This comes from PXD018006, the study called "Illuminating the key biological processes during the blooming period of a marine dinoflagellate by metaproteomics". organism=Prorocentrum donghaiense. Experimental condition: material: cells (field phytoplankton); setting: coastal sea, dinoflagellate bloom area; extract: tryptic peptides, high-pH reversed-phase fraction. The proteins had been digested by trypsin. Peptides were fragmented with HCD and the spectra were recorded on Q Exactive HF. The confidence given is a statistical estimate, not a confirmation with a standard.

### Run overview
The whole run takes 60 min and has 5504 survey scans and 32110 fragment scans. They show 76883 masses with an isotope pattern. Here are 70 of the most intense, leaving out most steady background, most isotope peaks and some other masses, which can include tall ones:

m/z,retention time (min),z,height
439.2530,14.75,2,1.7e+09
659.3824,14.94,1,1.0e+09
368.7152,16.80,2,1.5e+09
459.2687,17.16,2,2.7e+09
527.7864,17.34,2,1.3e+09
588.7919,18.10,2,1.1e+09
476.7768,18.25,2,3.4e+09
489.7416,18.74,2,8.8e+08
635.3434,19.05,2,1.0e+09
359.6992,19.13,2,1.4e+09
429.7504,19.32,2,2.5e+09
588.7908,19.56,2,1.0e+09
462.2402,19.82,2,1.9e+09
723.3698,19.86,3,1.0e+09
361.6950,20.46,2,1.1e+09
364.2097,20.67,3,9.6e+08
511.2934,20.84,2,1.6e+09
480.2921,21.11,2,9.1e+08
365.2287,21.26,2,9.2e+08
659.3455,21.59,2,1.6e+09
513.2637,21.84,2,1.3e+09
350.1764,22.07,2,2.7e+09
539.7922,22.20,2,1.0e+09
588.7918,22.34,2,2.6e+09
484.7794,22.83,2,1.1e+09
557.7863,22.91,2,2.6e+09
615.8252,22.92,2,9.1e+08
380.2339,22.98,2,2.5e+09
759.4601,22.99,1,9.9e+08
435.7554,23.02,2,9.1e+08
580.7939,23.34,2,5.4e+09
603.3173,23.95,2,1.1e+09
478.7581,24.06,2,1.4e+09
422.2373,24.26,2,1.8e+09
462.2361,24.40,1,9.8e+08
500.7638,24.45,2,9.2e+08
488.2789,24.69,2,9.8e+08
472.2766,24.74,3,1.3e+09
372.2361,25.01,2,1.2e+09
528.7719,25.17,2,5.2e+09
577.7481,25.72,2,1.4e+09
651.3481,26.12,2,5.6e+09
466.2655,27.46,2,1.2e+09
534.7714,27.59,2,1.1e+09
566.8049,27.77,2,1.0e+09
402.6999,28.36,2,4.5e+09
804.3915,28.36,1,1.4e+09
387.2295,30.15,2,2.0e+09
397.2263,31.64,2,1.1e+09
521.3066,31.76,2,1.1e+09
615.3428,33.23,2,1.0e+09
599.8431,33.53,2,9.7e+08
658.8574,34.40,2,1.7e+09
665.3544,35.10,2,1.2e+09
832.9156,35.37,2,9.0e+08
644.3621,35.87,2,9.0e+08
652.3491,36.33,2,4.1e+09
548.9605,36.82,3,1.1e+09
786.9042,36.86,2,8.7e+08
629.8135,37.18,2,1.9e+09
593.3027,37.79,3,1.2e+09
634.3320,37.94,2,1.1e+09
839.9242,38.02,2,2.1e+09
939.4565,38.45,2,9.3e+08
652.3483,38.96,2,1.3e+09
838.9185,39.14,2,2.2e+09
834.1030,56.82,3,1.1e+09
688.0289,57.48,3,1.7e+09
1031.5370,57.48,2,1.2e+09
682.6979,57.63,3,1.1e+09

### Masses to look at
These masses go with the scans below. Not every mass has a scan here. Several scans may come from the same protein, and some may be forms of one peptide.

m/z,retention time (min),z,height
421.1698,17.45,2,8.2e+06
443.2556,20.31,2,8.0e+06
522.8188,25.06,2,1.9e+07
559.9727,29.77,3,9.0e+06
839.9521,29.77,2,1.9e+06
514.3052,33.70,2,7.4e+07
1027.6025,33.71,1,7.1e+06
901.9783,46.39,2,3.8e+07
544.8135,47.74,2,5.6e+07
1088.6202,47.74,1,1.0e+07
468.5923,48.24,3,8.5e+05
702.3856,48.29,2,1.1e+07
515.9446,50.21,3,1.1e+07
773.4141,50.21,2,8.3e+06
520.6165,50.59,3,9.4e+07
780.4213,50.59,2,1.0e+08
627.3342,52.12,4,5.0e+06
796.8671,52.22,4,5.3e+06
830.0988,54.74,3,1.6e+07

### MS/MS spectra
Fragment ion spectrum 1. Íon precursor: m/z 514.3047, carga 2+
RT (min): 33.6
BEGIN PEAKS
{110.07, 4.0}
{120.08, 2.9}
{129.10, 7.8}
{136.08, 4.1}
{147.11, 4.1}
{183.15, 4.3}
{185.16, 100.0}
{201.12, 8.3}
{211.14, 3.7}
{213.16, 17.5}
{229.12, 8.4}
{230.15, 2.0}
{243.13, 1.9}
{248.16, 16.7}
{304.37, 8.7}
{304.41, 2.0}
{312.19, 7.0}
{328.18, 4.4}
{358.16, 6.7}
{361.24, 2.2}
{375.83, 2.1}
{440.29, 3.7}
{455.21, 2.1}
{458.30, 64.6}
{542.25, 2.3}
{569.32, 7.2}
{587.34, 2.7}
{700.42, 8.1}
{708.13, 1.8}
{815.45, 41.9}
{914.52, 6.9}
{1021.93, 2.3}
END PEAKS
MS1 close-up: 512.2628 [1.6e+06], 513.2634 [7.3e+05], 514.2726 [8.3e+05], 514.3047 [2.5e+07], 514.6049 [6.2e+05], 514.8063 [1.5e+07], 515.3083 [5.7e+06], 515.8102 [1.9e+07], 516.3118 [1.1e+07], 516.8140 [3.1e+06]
Assignment: LVDLEPLTK (99%)
Protein: Uncharacterized protein (PCOR1329_LOCUS16946, A0ABN9R1Z7, Prorocentrum cordatum)
Annotation:
y1	147.11
y2	248.16
y3	361.24
y4	458.30
y5	587.34
y6	700.42
y7	815.45
y8	914.52
b2	213.16
b3	328.18
y1-18	129.10
y2-18	230.15
y4-18	440.29
y5-18	569.32
a2	185.16
int. PL-28	183.15
int. DL-28	201.12
int. PL	211.14
int. DL	229.12
int. LE	243.13
int. PLT	312.19
int. DLE	358.16
int. DLEP	455.21

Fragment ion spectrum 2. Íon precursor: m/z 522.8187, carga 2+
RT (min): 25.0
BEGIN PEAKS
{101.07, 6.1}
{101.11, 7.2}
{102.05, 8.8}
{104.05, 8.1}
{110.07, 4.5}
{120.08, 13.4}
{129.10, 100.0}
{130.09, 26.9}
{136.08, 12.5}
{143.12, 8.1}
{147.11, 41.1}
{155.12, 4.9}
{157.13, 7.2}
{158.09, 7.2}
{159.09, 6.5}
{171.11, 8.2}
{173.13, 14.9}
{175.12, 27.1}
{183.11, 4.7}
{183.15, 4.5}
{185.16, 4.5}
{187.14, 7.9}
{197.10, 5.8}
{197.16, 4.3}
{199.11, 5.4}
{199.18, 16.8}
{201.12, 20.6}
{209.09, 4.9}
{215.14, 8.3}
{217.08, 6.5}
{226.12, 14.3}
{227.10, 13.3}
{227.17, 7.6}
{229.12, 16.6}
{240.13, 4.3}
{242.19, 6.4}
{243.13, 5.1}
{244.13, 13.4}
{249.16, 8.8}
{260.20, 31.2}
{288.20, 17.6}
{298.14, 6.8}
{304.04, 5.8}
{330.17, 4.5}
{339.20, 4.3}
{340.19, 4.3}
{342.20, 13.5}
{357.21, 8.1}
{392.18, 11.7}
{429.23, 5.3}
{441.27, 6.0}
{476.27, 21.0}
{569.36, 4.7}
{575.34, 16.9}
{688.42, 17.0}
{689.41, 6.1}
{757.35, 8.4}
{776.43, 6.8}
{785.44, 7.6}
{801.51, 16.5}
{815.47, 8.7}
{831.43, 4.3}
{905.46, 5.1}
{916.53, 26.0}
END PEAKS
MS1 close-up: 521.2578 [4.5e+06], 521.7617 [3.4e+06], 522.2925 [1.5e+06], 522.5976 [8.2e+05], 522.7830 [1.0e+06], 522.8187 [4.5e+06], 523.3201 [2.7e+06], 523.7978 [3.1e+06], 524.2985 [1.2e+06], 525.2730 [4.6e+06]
Assignment: KDLLVSELK (99%)
Protein: Aminotransferase class I/classII large domain-containing protein (PCOR1329_LOCUS31729, A0ABN9SQS0, Prorocentrum cordatum)
Annotation:
y1	147.11
y2	260.20
y4	476.27
y5	575.34
y6	688.42
y7	801.51
y8	916.53
b2	244.13
b3	357.21
b5	569.36
b7	785.44
y1-18	129.10
y1-17	130.09
y2-18	242.19
b2-18	226.12
b2-17	227.10
b3-18	339.20
b3-17	340.19
a1	101.11
int. SEL	330.17
int. DLL	342.20
int. LVSE	429.23
int. DLLV	441.27
Imm-E	102.05

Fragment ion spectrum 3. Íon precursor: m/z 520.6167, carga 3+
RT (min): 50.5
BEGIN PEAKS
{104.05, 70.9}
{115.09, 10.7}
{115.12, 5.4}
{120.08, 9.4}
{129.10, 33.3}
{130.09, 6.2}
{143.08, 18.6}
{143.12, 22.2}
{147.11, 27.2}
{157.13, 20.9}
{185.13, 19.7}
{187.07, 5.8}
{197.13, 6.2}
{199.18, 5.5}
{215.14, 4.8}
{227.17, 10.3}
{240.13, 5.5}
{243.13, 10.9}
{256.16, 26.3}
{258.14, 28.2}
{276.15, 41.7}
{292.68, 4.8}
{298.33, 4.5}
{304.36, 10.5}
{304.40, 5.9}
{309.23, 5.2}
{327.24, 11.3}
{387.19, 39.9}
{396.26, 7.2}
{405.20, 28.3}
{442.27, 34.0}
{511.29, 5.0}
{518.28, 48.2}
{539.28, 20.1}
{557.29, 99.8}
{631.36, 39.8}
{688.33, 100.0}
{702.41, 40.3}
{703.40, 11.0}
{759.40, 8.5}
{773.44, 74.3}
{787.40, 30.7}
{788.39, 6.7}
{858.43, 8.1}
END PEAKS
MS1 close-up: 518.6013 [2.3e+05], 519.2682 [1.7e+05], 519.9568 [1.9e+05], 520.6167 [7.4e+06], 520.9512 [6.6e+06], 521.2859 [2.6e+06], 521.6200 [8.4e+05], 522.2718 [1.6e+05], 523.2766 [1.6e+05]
Assignment: K[+14.0157]AIDDMVAALLEEK (85%)
Protein: Uncharacterized protein (PCOR1329_LOCUS51780, A0ABN9UWM6, Prorocentrum cordatum)
Annotation:
y1	147.11
y2	276.15
y3	405.20
y4	518.28
y5	631.36
y6	702.41
y7	773.44
b3	327.24
b4	442.27
b5	557.29
b6	688.33
b7	787.40
b8	858.43
y1-18	129.10
y1-17	130.09
y2-18	258.14
y3-18	387.19
b2-17	197.13
b3-18	309.23
b5-18	539.28
a1	115.12
a7	759.40
int. AA-28	115.09
int. AA	143.08
int. AI-28	157.13
int. AI	185.13
int. LL-28	199.18
int. LE-28	215.14
int. LL	227.17
int. LE	243.13
int. AAL	256.16
Imm-M	104.05

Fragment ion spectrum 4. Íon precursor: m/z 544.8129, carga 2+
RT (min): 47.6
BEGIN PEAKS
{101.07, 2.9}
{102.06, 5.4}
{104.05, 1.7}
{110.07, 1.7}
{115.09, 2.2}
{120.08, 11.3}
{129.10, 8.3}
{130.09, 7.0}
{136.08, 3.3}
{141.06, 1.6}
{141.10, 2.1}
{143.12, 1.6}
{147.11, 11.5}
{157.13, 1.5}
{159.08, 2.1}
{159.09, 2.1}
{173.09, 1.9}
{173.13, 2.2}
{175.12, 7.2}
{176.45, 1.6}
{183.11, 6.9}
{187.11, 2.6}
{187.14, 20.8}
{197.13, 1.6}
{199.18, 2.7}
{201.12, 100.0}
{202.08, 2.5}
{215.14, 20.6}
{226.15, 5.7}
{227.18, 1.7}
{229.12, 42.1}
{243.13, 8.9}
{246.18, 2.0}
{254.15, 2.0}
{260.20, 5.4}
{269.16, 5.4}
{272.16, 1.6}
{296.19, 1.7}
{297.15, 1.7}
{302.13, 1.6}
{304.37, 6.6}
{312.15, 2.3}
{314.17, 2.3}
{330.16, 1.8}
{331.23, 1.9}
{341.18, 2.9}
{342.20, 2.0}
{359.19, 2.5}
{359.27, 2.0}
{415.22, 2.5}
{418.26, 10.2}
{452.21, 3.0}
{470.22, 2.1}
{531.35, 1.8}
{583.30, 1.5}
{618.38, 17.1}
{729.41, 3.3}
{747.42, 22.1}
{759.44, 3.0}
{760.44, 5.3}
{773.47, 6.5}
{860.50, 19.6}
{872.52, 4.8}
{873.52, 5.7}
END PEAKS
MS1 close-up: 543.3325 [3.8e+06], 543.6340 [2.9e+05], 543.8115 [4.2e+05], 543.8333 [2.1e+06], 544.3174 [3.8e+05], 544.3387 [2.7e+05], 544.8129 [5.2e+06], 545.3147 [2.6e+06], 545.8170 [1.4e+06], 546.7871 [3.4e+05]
Assignment: DLLESISALK (99%)
Protein: Uncharacterized protein (PCOR1329_LOCUS69053, A0ABN9WSE5, Prorocentrum cordatum)
Annotation:
y1	147.11
y2	260.20
y3	331.23
y4	418.26
y5	531.35
y6	618.38
y7	747.42
y8	860.50
b2	229.12
b3	342.20
y1-18	129.10
y1-17	130.09
y7-18	729.41
a2	201.12
int. SA-18	141.06
int. SA	159.08
int. LL-28	199.18
int. LE-28	215.14
int. LL	227.18
int. LE	243.13
int. ISA-18	254.15
int. ISA	272.16
int. LES-18	312.15
int. LES	330.16
int. SISA	359.19
Imm-E	102.06

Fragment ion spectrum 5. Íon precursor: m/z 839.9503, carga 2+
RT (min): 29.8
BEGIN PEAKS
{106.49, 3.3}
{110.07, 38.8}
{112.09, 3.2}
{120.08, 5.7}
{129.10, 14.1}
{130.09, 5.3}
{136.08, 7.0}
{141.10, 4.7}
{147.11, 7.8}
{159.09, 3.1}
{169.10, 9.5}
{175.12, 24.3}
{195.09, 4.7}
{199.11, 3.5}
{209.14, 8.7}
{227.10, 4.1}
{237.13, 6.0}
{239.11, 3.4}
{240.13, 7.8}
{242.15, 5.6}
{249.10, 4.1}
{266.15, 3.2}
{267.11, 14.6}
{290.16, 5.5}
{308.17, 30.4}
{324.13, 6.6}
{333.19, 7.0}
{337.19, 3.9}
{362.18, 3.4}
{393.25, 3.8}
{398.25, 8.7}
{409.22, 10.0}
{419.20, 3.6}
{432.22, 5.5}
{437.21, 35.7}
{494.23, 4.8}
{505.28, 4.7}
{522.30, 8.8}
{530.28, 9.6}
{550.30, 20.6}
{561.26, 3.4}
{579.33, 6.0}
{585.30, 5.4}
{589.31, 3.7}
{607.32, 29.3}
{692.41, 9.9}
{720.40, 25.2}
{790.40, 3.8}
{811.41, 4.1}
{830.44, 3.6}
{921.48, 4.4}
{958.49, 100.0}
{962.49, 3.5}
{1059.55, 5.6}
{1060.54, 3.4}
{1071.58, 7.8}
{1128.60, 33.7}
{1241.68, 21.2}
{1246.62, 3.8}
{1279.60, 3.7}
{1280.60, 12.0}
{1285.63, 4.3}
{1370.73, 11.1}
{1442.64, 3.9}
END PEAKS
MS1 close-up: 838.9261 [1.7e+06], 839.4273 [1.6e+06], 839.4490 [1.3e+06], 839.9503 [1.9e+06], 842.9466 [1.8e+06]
Assignment: LGHELGIPASQLEASR at M+1 (99%)
Protein: isopentenyl-diphosphate Delta-isomerase (PCOR1329_LOCUS38238, A0ABN9TE63, Prorocentrum cordatum)
Annotation:
y1	175.12
y3	333.19
y7	790.40
y9	958.49
y10	1071.58
y11	1128.60
y12	1241.68
y13	1370.73
b3	308.17
b4	437.21
b5	550.30
b6	607.32
b7	720.40
b3-18	290.16
b4-18	419.20
b6-18	589.31
a4	409.22
a5	522.30
a6	579.33
a7	692.41
p-18(2+)	830.44
int. PA-28	141.10
int. PA	169.10
int. GH	195.09
int. HE-28	239.11
int. QL	242.15
int. HE-18	249.10
int. HE	267.11
int. GHE	324.13
Imm-H	110.07
Imm-R-17	112.09

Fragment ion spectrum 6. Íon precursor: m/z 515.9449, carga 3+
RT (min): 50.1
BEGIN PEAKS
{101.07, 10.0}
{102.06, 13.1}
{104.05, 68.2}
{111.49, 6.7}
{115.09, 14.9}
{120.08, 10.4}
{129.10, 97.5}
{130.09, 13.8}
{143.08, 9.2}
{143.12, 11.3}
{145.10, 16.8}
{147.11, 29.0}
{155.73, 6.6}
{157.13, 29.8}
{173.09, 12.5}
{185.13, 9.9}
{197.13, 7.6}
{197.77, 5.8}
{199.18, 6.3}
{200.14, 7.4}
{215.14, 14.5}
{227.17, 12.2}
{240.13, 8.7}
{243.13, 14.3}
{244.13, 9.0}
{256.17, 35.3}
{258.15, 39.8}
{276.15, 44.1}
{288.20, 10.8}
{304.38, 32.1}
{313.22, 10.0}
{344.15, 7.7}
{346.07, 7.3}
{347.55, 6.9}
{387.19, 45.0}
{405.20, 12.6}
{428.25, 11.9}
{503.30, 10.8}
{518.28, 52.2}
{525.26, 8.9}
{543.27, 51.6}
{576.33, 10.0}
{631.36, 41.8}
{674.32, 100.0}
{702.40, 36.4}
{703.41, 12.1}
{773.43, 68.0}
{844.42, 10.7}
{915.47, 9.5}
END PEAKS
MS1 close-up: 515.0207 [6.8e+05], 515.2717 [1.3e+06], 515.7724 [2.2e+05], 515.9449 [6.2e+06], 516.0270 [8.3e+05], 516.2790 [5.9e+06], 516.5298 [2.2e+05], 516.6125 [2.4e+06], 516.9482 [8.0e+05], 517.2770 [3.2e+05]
Relative to scan 3, this peptide measures about 14.02 Da lighter. Shared peaks include that scan's y1, y2, y3, y4, y5, y6 and y7. Shifted by that mass: scan 3's b3 to 313.22, b4 to 428.25, b5 to 543.27, b6 to 674.32, b8 to 844.42.
Assignment: KAIDDMVAALLEEK (99%)
Protein: Uncharacterized protein (PCOR1329_LOCUS51780, A0ABN9UWM6, Prorocentrum cordatum)
Annotation:
y1	147.11
y2	276.15
y3	405.20
y4	518.28
y5	631.36
y6	702.40
y7	773.43
b2	200.14
b3	313.22
b4	428.25
b5	543.27
b6	674.32
b8	844.42
b9	915.47
y1-18	129.10
y1-17	130.09
y2-18	258.15
y3-18	387.19
b5-18	525.26
int. AA-28	115.09
int. AA	143.08
int. AI-28	157.13
int. AI	185.13
int. LL-28	199.18
int. LE-28	215.14
int. LL	227.17
int. LE	243.13
int. AAL	256.17
int. IDD	344.15
Imm-E	102.06
Imm-M	104.05

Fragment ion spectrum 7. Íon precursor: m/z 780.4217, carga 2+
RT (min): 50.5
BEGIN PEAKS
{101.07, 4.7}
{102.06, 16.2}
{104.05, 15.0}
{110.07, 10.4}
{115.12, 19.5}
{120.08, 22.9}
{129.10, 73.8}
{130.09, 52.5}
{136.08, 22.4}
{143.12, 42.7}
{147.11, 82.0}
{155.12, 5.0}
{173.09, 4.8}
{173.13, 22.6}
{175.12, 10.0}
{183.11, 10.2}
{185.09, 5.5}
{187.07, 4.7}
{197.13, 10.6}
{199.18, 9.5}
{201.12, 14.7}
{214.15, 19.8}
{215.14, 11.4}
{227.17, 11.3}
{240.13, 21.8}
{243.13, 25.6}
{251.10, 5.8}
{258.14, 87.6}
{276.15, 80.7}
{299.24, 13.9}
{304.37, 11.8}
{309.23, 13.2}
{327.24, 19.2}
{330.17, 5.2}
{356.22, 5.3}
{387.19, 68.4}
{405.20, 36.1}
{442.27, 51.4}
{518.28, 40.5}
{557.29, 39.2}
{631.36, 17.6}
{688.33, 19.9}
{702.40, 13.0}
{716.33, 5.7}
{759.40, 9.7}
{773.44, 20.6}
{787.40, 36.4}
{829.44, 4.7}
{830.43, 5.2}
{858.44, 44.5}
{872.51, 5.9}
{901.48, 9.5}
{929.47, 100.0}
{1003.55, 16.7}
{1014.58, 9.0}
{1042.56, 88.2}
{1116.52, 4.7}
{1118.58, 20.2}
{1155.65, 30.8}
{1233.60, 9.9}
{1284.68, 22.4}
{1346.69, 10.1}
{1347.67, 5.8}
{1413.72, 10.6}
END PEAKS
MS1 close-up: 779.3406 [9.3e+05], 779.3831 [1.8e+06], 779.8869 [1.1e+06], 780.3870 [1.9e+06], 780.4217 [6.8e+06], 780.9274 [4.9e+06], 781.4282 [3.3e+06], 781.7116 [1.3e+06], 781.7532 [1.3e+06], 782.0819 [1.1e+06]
Same neutral mass as scan 3, in a different charge state and at about the same time. The peaks in common include that scan's b8, y1, y2, y3, y4, y5, y6 and y7.
Assignment: K[+14.0157]AIDDMVAALLEEK (90%)
Protein: Uncharacterized protein (PCOR1329_LOCUS51780, A0ABN9UWM6, Prorocentrum cordatum)
Annotation:
y1	147.11
y2	276.15
y3	405.20
y4	518.28
y5	631.36
y6	702.40
y7	773.44
y8	872.51
y9	1003.55
y10	1118.58
y11	1233.60
y12	1346.69
b2	214.15
b3	327.24
b4	442.27
b5	557.29
b6	688.33
b7	787.40
b8	858.44
b9	929.47
b10	1042.56
b11	1155.65
b12	1284.68
b13	1413.72
y1-18	129.10
y1-17	130.09
y2-18	258.14
y3-18	387.19
b2-17	197.13
b3-18	309.23
a1	115.12
a3	299.24
a7	759.40
a9	901.48
int. LL-28	199.18
int. LE-28	215.14
int. LL	227.17
int. LE	243.13
int. LLE	356.22
Imm-E	102.06
Imm-M	104.05

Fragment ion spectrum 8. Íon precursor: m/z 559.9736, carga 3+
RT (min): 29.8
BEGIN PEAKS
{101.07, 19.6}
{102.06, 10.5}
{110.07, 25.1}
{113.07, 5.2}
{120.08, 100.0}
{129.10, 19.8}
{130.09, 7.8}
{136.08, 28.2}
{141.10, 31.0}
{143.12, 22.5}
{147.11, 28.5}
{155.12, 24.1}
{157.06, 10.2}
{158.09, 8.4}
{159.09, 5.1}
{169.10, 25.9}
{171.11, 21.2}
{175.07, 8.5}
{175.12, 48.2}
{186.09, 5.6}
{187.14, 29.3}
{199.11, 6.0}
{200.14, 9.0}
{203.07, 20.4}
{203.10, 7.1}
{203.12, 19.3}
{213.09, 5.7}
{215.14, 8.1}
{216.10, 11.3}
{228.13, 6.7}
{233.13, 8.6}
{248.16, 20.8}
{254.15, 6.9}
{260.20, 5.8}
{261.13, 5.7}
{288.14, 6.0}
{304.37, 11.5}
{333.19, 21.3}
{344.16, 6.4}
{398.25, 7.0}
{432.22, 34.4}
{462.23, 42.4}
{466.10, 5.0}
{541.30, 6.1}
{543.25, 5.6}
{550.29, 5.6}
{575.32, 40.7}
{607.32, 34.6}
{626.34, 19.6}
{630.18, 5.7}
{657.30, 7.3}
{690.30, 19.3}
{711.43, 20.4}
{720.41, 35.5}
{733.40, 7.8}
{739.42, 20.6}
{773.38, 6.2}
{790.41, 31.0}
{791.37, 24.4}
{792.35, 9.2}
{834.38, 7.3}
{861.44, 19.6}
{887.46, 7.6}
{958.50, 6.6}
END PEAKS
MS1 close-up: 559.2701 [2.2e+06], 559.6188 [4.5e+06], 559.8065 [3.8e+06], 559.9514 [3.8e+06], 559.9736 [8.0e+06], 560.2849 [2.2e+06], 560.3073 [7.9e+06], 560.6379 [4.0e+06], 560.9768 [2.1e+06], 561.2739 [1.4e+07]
Assignment: LGHELGIPASQLEASR (90%)
Protein: isopentenyl-diphosphate Delta-isomerase (PCOR1329_LOCUS38238, A0ABN9TE63, Prorocentrum cordatum)
Annotation:
y1	175.12
y3	333.19
y4	462.23
y5	575.32
y7	790.41
y8	861.44
y9	958.50
b2	171.11
b5	550.29
b6	607.32
b7	720.41
y1-17	158.09
y7-17	773.38
a2	143.12
Imm-Q	101.07
Imm-E	102.06
Imm-H	110.07

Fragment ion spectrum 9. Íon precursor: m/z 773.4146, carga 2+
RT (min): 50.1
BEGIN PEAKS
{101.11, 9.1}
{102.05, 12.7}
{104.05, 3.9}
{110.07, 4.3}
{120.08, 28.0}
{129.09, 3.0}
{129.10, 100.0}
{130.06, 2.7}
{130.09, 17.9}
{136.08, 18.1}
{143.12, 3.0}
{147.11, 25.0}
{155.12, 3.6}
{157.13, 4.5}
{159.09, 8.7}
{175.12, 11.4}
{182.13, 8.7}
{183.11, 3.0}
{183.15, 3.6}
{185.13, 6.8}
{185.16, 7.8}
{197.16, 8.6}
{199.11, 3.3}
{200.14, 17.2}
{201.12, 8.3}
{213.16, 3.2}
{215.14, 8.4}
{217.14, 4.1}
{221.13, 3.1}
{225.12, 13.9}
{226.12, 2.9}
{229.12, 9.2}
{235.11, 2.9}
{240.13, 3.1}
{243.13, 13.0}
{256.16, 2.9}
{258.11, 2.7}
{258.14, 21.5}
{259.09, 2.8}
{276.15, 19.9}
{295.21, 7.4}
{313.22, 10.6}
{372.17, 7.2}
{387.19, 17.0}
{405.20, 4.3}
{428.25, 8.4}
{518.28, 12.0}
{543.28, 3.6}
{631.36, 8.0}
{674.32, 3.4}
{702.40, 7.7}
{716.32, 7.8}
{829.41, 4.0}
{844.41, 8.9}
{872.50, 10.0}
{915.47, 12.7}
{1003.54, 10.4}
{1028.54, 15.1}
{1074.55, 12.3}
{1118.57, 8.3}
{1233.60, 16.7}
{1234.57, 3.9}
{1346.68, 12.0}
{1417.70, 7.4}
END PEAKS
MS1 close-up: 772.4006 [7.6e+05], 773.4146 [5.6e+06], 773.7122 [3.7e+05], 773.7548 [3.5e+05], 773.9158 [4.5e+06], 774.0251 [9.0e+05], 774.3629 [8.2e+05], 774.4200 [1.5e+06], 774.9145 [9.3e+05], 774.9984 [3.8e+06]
The same neutral mass as scan 6, in a different charge state and at about the same time. The peaks in common include scan 6's b8, b9, y1, y2, y3, y4, y5 and y6.
Assignment: KAIDDMVAALLEEK (99%)
Protein: Uncharacterized protein (PCOR1329_LOCUS51780, A0ABN9UWM6, Prorocentrum cordatum)
Annotation:
y1	147.11
y2	276.15
y3	405.20
y4	518.28
y5	631.36
y6	702.40
y8	872.50
y9	1003.54
y10	1118.57
y11	1233.60
y12	1346.68
y13	1417.70
b2	200.14
b3	313.22
b4	428.25
b5	543.28
b6	674.32
b8	844.41
b9	915.47
b10	1028.54
y1-18	129.10
y1-17	130.09
y2-18	258.14
y3-18	387.19
b2-18	182.13
b2-17	183.11
b3-18	295.21
a1	101.11
int. AI-28	157.13
int. AI	185.13
int. ID-28	201.12
int. LE-28	215.14
int. LE-18	225.12
int. ID	229.12
int. LE	243.13
int. AAL	256.16
int. EE	259.09
int. LEE	372.17
Imm-E	102.05
Imm-M	104.05

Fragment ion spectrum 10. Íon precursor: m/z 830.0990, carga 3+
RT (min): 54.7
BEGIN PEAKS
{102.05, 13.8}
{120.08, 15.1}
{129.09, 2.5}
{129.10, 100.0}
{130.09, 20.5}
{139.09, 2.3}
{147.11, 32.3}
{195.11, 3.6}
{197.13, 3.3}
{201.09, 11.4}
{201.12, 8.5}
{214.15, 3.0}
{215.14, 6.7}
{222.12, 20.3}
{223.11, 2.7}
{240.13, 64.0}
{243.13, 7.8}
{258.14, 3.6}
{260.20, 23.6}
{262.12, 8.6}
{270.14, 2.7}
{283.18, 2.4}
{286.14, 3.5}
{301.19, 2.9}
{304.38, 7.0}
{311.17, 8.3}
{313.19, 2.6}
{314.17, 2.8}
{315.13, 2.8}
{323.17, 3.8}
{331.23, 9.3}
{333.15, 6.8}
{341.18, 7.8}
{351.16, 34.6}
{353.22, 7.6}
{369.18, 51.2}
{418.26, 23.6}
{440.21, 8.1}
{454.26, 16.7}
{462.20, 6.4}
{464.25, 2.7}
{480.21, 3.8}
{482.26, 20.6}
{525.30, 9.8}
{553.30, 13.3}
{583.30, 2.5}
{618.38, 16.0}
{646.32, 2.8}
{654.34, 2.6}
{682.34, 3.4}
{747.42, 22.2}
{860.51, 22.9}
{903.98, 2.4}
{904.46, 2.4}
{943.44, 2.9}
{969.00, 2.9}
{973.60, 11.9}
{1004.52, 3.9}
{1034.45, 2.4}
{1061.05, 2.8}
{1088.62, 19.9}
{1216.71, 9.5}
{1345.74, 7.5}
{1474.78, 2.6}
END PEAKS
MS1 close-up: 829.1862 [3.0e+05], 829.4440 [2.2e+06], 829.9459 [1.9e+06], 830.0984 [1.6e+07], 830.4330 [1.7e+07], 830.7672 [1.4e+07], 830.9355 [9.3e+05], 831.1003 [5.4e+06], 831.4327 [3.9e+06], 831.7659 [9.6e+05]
Against scan 4, the neutral mass is about 1399.66 Da heavier. The peaks in common include scan 4's y1, y2, y3, y4, y6, y7 and y8.
Assignment: [-17.0265]-QKELAEFNAEEKDLLESISALK (99%)
Protein: Uncharacterized protein (PCOR1329_LOCUS69053, A0ABN9WSE5, Prorocentrum cordatum)
Annotation:
y1	147.11
y2	260.20
y3	331.23
y4	418.26
y6	618.38
y7	747.42
y8	860.51
y9	973.60
y10	1088.62
y11	1216.71
y12	1345.74
y13	1474.78
y16(2+)	903.98
b2	240.13
b3	369.18
b4	482.26
b5	553.30
b6	682.34
b8	943.44
y1-18	129.10
y1-17	130.09
y4-17(2+)	201.12
y6-17(2+)	301.19
b2-18	222.12
b2-17	223.11
b3-18	351.16
b4-18	464.25
b6-17(2+)	333.15
a3	341.18
a4	454.26
a5	525.30
a6	654.34
int. AE	201.09
int. EL-28	215.14
int. EL	243.13
int. KE	258.14
int. FN	262.12
int. ELA	314.17
int. NAE	315.13
int. AEFN	462.20
Imm-E	102.05
Imm-F	120.08

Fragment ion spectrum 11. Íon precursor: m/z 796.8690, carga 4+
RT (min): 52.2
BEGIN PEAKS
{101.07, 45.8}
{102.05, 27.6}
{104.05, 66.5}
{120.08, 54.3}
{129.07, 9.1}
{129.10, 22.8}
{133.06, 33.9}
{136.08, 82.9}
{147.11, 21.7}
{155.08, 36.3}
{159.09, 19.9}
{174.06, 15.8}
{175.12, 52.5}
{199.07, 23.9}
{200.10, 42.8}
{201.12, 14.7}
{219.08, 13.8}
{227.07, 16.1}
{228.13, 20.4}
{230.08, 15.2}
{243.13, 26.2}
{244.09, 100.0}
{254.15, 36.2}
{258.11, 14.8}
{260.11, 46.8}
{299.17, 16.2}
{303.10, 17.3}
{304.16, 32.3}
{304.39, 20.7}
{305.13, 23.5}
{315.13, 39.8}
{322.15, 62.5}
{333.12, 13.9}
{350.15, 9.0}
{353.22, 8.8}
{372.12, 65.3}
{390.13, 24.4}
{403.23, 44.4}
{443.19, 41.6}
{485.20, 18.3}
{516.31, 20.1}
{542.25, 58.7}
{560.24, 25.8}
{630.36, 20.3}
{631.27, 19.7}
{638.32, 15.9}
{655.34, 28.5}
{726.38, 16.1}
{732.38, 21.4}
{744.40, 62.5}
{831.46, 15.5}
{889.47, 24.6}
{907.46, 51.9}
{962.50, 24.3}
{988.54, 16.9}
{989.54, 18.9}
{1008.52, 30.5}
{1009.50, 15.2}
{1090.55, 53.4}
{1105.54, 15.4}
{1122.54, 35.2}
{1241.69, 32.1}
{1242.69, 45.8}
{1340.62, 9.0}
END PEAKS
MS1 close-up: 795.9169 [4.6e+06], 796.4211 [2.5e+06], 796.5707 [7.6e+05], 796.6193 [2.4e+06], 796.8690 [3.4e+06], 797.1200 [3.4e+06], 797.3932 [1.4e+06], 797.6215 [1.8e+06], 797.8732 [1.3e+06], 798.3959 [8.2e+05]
Assignment: none found

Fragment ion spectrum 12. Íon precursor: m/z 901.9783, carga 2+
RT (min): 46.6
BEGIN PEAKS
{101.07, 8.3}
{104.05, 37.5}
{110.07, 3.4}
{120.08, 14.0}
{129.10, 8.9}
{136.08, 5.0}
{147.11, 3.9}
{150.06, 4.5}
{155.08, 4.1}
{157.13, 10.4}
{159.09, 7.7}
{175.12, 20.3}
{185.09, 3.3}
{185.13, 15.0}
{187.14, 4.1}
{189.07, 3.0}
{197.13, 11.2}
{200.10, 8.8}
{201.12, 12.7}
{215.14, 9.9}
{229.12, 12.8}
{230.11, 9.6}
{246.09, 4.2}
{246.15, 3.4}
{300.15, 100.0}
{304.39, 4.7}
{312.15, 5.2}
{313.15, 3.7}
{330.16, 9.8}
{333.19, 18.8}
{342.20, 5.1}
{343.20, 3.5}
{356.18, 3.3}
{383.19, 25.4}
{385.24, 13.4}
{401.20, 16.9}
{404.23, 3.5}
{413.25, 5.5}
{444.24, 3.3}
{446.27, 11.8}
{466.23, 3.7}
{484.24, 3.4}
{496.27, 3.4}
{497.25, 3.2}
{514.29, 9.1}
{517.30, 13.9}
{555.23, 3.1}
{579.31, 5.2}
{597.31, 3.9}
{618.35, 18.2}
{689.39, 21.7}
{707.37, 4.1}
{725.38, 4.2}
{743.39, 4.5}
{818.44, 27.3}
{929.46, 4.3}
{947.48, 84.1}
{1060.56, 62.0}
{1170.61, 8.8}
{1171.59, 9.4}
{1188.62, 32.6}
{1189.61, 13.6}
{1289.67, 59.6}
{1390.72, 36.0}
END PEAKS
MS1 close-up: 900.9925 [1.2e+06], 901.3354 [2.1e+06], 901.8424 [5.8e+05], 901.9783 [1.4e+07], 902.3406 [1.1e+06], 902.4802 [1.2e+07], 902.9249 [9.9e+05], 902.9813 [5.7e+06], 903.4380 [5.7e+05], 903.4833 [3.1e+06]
Assignment: unknown

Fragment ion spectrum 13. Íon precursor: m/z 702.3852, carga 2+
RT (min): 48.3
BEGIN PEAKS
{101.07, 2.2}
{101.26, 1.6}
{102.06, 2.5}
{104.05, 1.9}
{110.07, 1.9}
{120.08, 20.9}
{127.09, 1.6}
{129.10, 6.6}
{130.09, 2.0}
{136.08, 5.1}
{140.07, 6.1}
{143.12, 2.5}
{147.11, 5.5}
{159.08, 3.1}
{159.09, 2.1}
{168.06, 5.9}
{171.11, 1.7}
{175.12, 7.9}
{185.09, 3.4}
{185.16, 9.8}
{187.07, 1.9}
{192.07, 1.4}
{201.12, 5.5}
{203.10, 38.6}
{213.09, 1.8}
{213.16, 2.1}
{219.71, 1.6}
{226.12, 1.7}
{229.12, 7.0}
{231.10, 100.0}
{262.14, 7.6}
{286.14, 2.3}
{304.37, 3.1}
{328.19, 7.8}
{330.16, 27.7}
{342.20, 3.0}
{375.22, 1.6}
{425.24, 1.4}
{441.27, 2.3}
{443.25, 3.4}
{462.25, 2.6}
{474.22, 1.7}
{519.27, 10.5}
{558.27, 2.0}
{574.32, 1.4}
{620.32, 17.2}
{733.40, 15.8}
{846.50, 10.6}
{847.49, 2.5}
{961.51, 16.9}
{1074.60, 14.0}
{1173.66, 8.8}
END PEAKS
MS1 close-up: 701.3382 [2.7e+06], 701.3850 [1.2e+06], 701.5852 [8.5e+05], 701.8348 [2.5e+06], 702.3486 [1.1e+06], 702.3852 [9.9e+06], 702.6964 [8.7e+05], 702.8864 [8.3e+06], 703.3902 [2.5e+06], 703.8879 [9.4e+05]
Assignment: TEVLDIITGSIDK (99%)
Protein: Dynein light chain (PMIC02512_LOCUS678, A0A7S2X483, Prorocentrum micans)
Annotation:
y1	147.11
y2	262.14
y3	375.22
y4	462.25
y5	519.27
y6	620.32
y7	733.40
y8	846.50
y9	961.51
y10	1074.60
y11	1173.66
b2	231.10
b3	330.16
b4	443.25
b5	558.27
y1-18	129.10
y1-17	130.09
b2-18	213.09
b4-18	425.24
a2	203.10
int. TG	159.08
int. VL-28	185.16
int. SI	201.12
int. VL	213.16
int. EV	229.12
int. VLD	328.19
int. EVL	342.20
int. VLDI	441.27
Imm-E	102.06

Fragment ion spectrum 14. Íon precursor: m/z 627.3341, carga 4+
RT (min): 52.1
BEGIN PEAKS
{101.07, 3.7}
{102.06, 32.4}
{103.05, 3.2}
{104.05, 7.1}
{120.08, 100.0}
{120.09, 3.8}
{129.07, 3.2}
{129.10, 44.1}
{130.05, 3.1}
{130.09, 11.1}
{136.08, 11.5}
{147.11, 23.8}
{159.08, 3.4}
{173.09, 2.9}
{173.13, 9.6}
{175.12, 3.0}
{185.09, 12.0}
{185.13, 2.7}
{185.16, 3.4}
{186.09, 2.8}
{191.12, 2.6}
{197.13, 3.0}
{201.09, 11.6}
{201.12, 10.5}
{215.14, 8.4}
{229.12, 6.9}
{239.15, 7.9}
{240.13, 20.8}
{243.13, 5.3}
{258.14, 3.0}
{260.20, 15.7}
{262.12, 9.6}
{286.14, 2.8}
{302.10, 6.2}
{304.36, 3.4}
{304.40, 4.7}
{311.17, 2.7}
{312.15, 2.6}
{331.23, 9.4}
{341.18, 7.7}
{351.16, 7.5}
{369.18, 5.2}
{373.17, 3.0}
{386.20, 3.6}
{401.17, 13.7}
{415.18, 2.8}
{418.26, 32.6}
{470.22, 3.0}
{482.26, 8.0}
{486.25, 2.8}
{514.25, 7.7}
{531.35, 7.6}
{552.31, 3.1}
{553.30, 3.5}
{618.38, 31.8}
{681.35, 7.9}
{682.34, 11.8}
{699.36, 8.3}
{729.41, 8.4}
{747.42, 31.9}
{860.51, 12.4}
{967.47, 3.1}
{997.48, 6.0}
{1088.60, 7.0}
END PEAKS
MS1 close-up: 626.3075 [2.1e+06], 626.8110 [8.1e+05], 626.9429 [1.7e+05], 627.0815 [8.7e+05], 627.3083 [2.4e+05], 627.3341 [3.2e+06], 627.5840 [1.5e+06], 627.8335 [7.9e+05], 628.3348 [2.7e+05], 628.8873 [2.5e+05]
Assignment: QKELAEFNAEEKDLLESISALK at M+1 (98%)
Protein: Uncharacterized protein (PCOR1329_LOCUS69053, A0ABN9WSE5, Prorocentrum cordatum)
Annotation:
y1	147.11
y2	260.20
y3	331.23
y4	418.26
y5	531.35
y6	618.38
y7	747.42
y8	860.51
b3	386.20
b6	699.36
y1-18	129.10
y1-17	130.09
y4-17(2+)	201.12
y7-18	729.41
b2-18	239.15
b2-17	240.13
b2-18(2+)	120.08
b3-17	369.18
b3-17(2+)	185.09
b4-17	482.26
b5-18	552.31
b5-17	553.30
b6-18	681.35
b6-17	682.34
b6-18(2+)	341.18
a1	101.07
int. SA	159.08
int. AE-28	173.09
int. LA	185.13
int. NA	186.09
int. AE	201.09
int. EL-28	215.14
int. DL	229.12
int. EL	243.13
int. KE	258.14
int. FN	262.12
int. EKD	373.17
int. EKDL	486.25
Imm-E	102.06

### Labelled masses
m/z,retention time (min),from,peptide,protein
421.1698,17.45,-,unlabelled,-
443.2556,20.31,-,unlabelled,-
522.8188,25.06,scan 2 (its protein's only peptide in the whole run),KDLLVSELK,Aminotransferase class I/classII large domain-containing protein (A0ABN9SQS0) (rests on one peptide)
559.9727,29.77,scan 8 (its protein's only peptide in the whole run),LGHELGIPASQLEASR,isopentenyl-diphosphate Delta-isomerase (A0ABN9TE63) (rests on one peptide)
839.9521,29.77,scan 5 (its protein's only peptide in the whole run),LGHELGIPASQLEASR at M+1,isopentenyl-diphosphate Delta-isomerase (A0ABN9TE63) (rests on one peptide)
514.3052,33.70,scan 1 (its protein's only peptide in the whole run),LVDLEPLTK,Uncharacterized protein (A0ABN9R1Z7) (rests on one peptide)
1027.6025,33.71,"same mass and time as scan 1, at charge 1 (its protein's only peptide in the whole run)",LVDLEPLTK,Uncharacterized protein (A0ABN9R1Z7) (rests on one peptide)
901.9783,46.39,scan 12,unlabelled,-
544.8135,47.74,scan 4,DLLESISALK,Uncharacterized protein (A0ABN9WSE5)
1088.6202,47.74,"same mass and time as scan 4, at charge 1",DLLESISALK,Uncharacterized protein (A0ABN9WSE5)
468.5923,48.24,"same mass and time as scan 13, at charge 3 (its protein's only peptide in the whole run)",TEVLDIITGSIDK,Dynein light chain (A0A7S2X483) (rests on one peptide)
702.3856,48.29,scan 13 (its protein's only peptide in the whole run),TEVLDIITGSIDK,Dynein light chain (A0A7S2X483) (rests on one peptide)
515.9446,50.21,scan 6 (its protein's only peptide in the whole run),KAIDDMVAALLEEK,Uncharacterized protein (A0ABN9UWM6) (rests on one peptide)
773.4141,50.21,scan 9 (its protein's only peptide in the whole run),KAIDDMVAALLEEK,Uncharacterized protein (A0ABN9UWM6) (rests on one peptide)
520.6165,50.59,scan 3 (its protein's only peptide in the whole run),K[+14.0157]AIDDMVAALLEEK,Uncharacterized protein (A0ABN9UWM6) (rests on one peptide)
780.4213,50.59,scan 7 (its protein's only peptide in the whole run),K[+14.0157]AIDDMVAALLEEK,Uncharacterized protein (A0ABN9UWM6) (rests on one peptide)
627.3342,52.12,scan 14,QKELAEFNAEEKDLLESISALK at M+1,Uncharacterized protein (A0ABN9WSE5)
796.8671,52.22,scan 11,unlabelled,-
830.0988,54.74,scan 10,[-17.0265]-QKELAEFNAEEKDLLESISALK,Uncharacterized protein (A0ABN9WSE5)

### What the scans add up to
- Scans 4, 10 and 14: 2 peptides of Uncharacterized protein (PCOR1329_LOCUS69053, A0ABN9WSE5, Prorocentrum cordatum). These scans cover residues 371-392 of its 568 residues.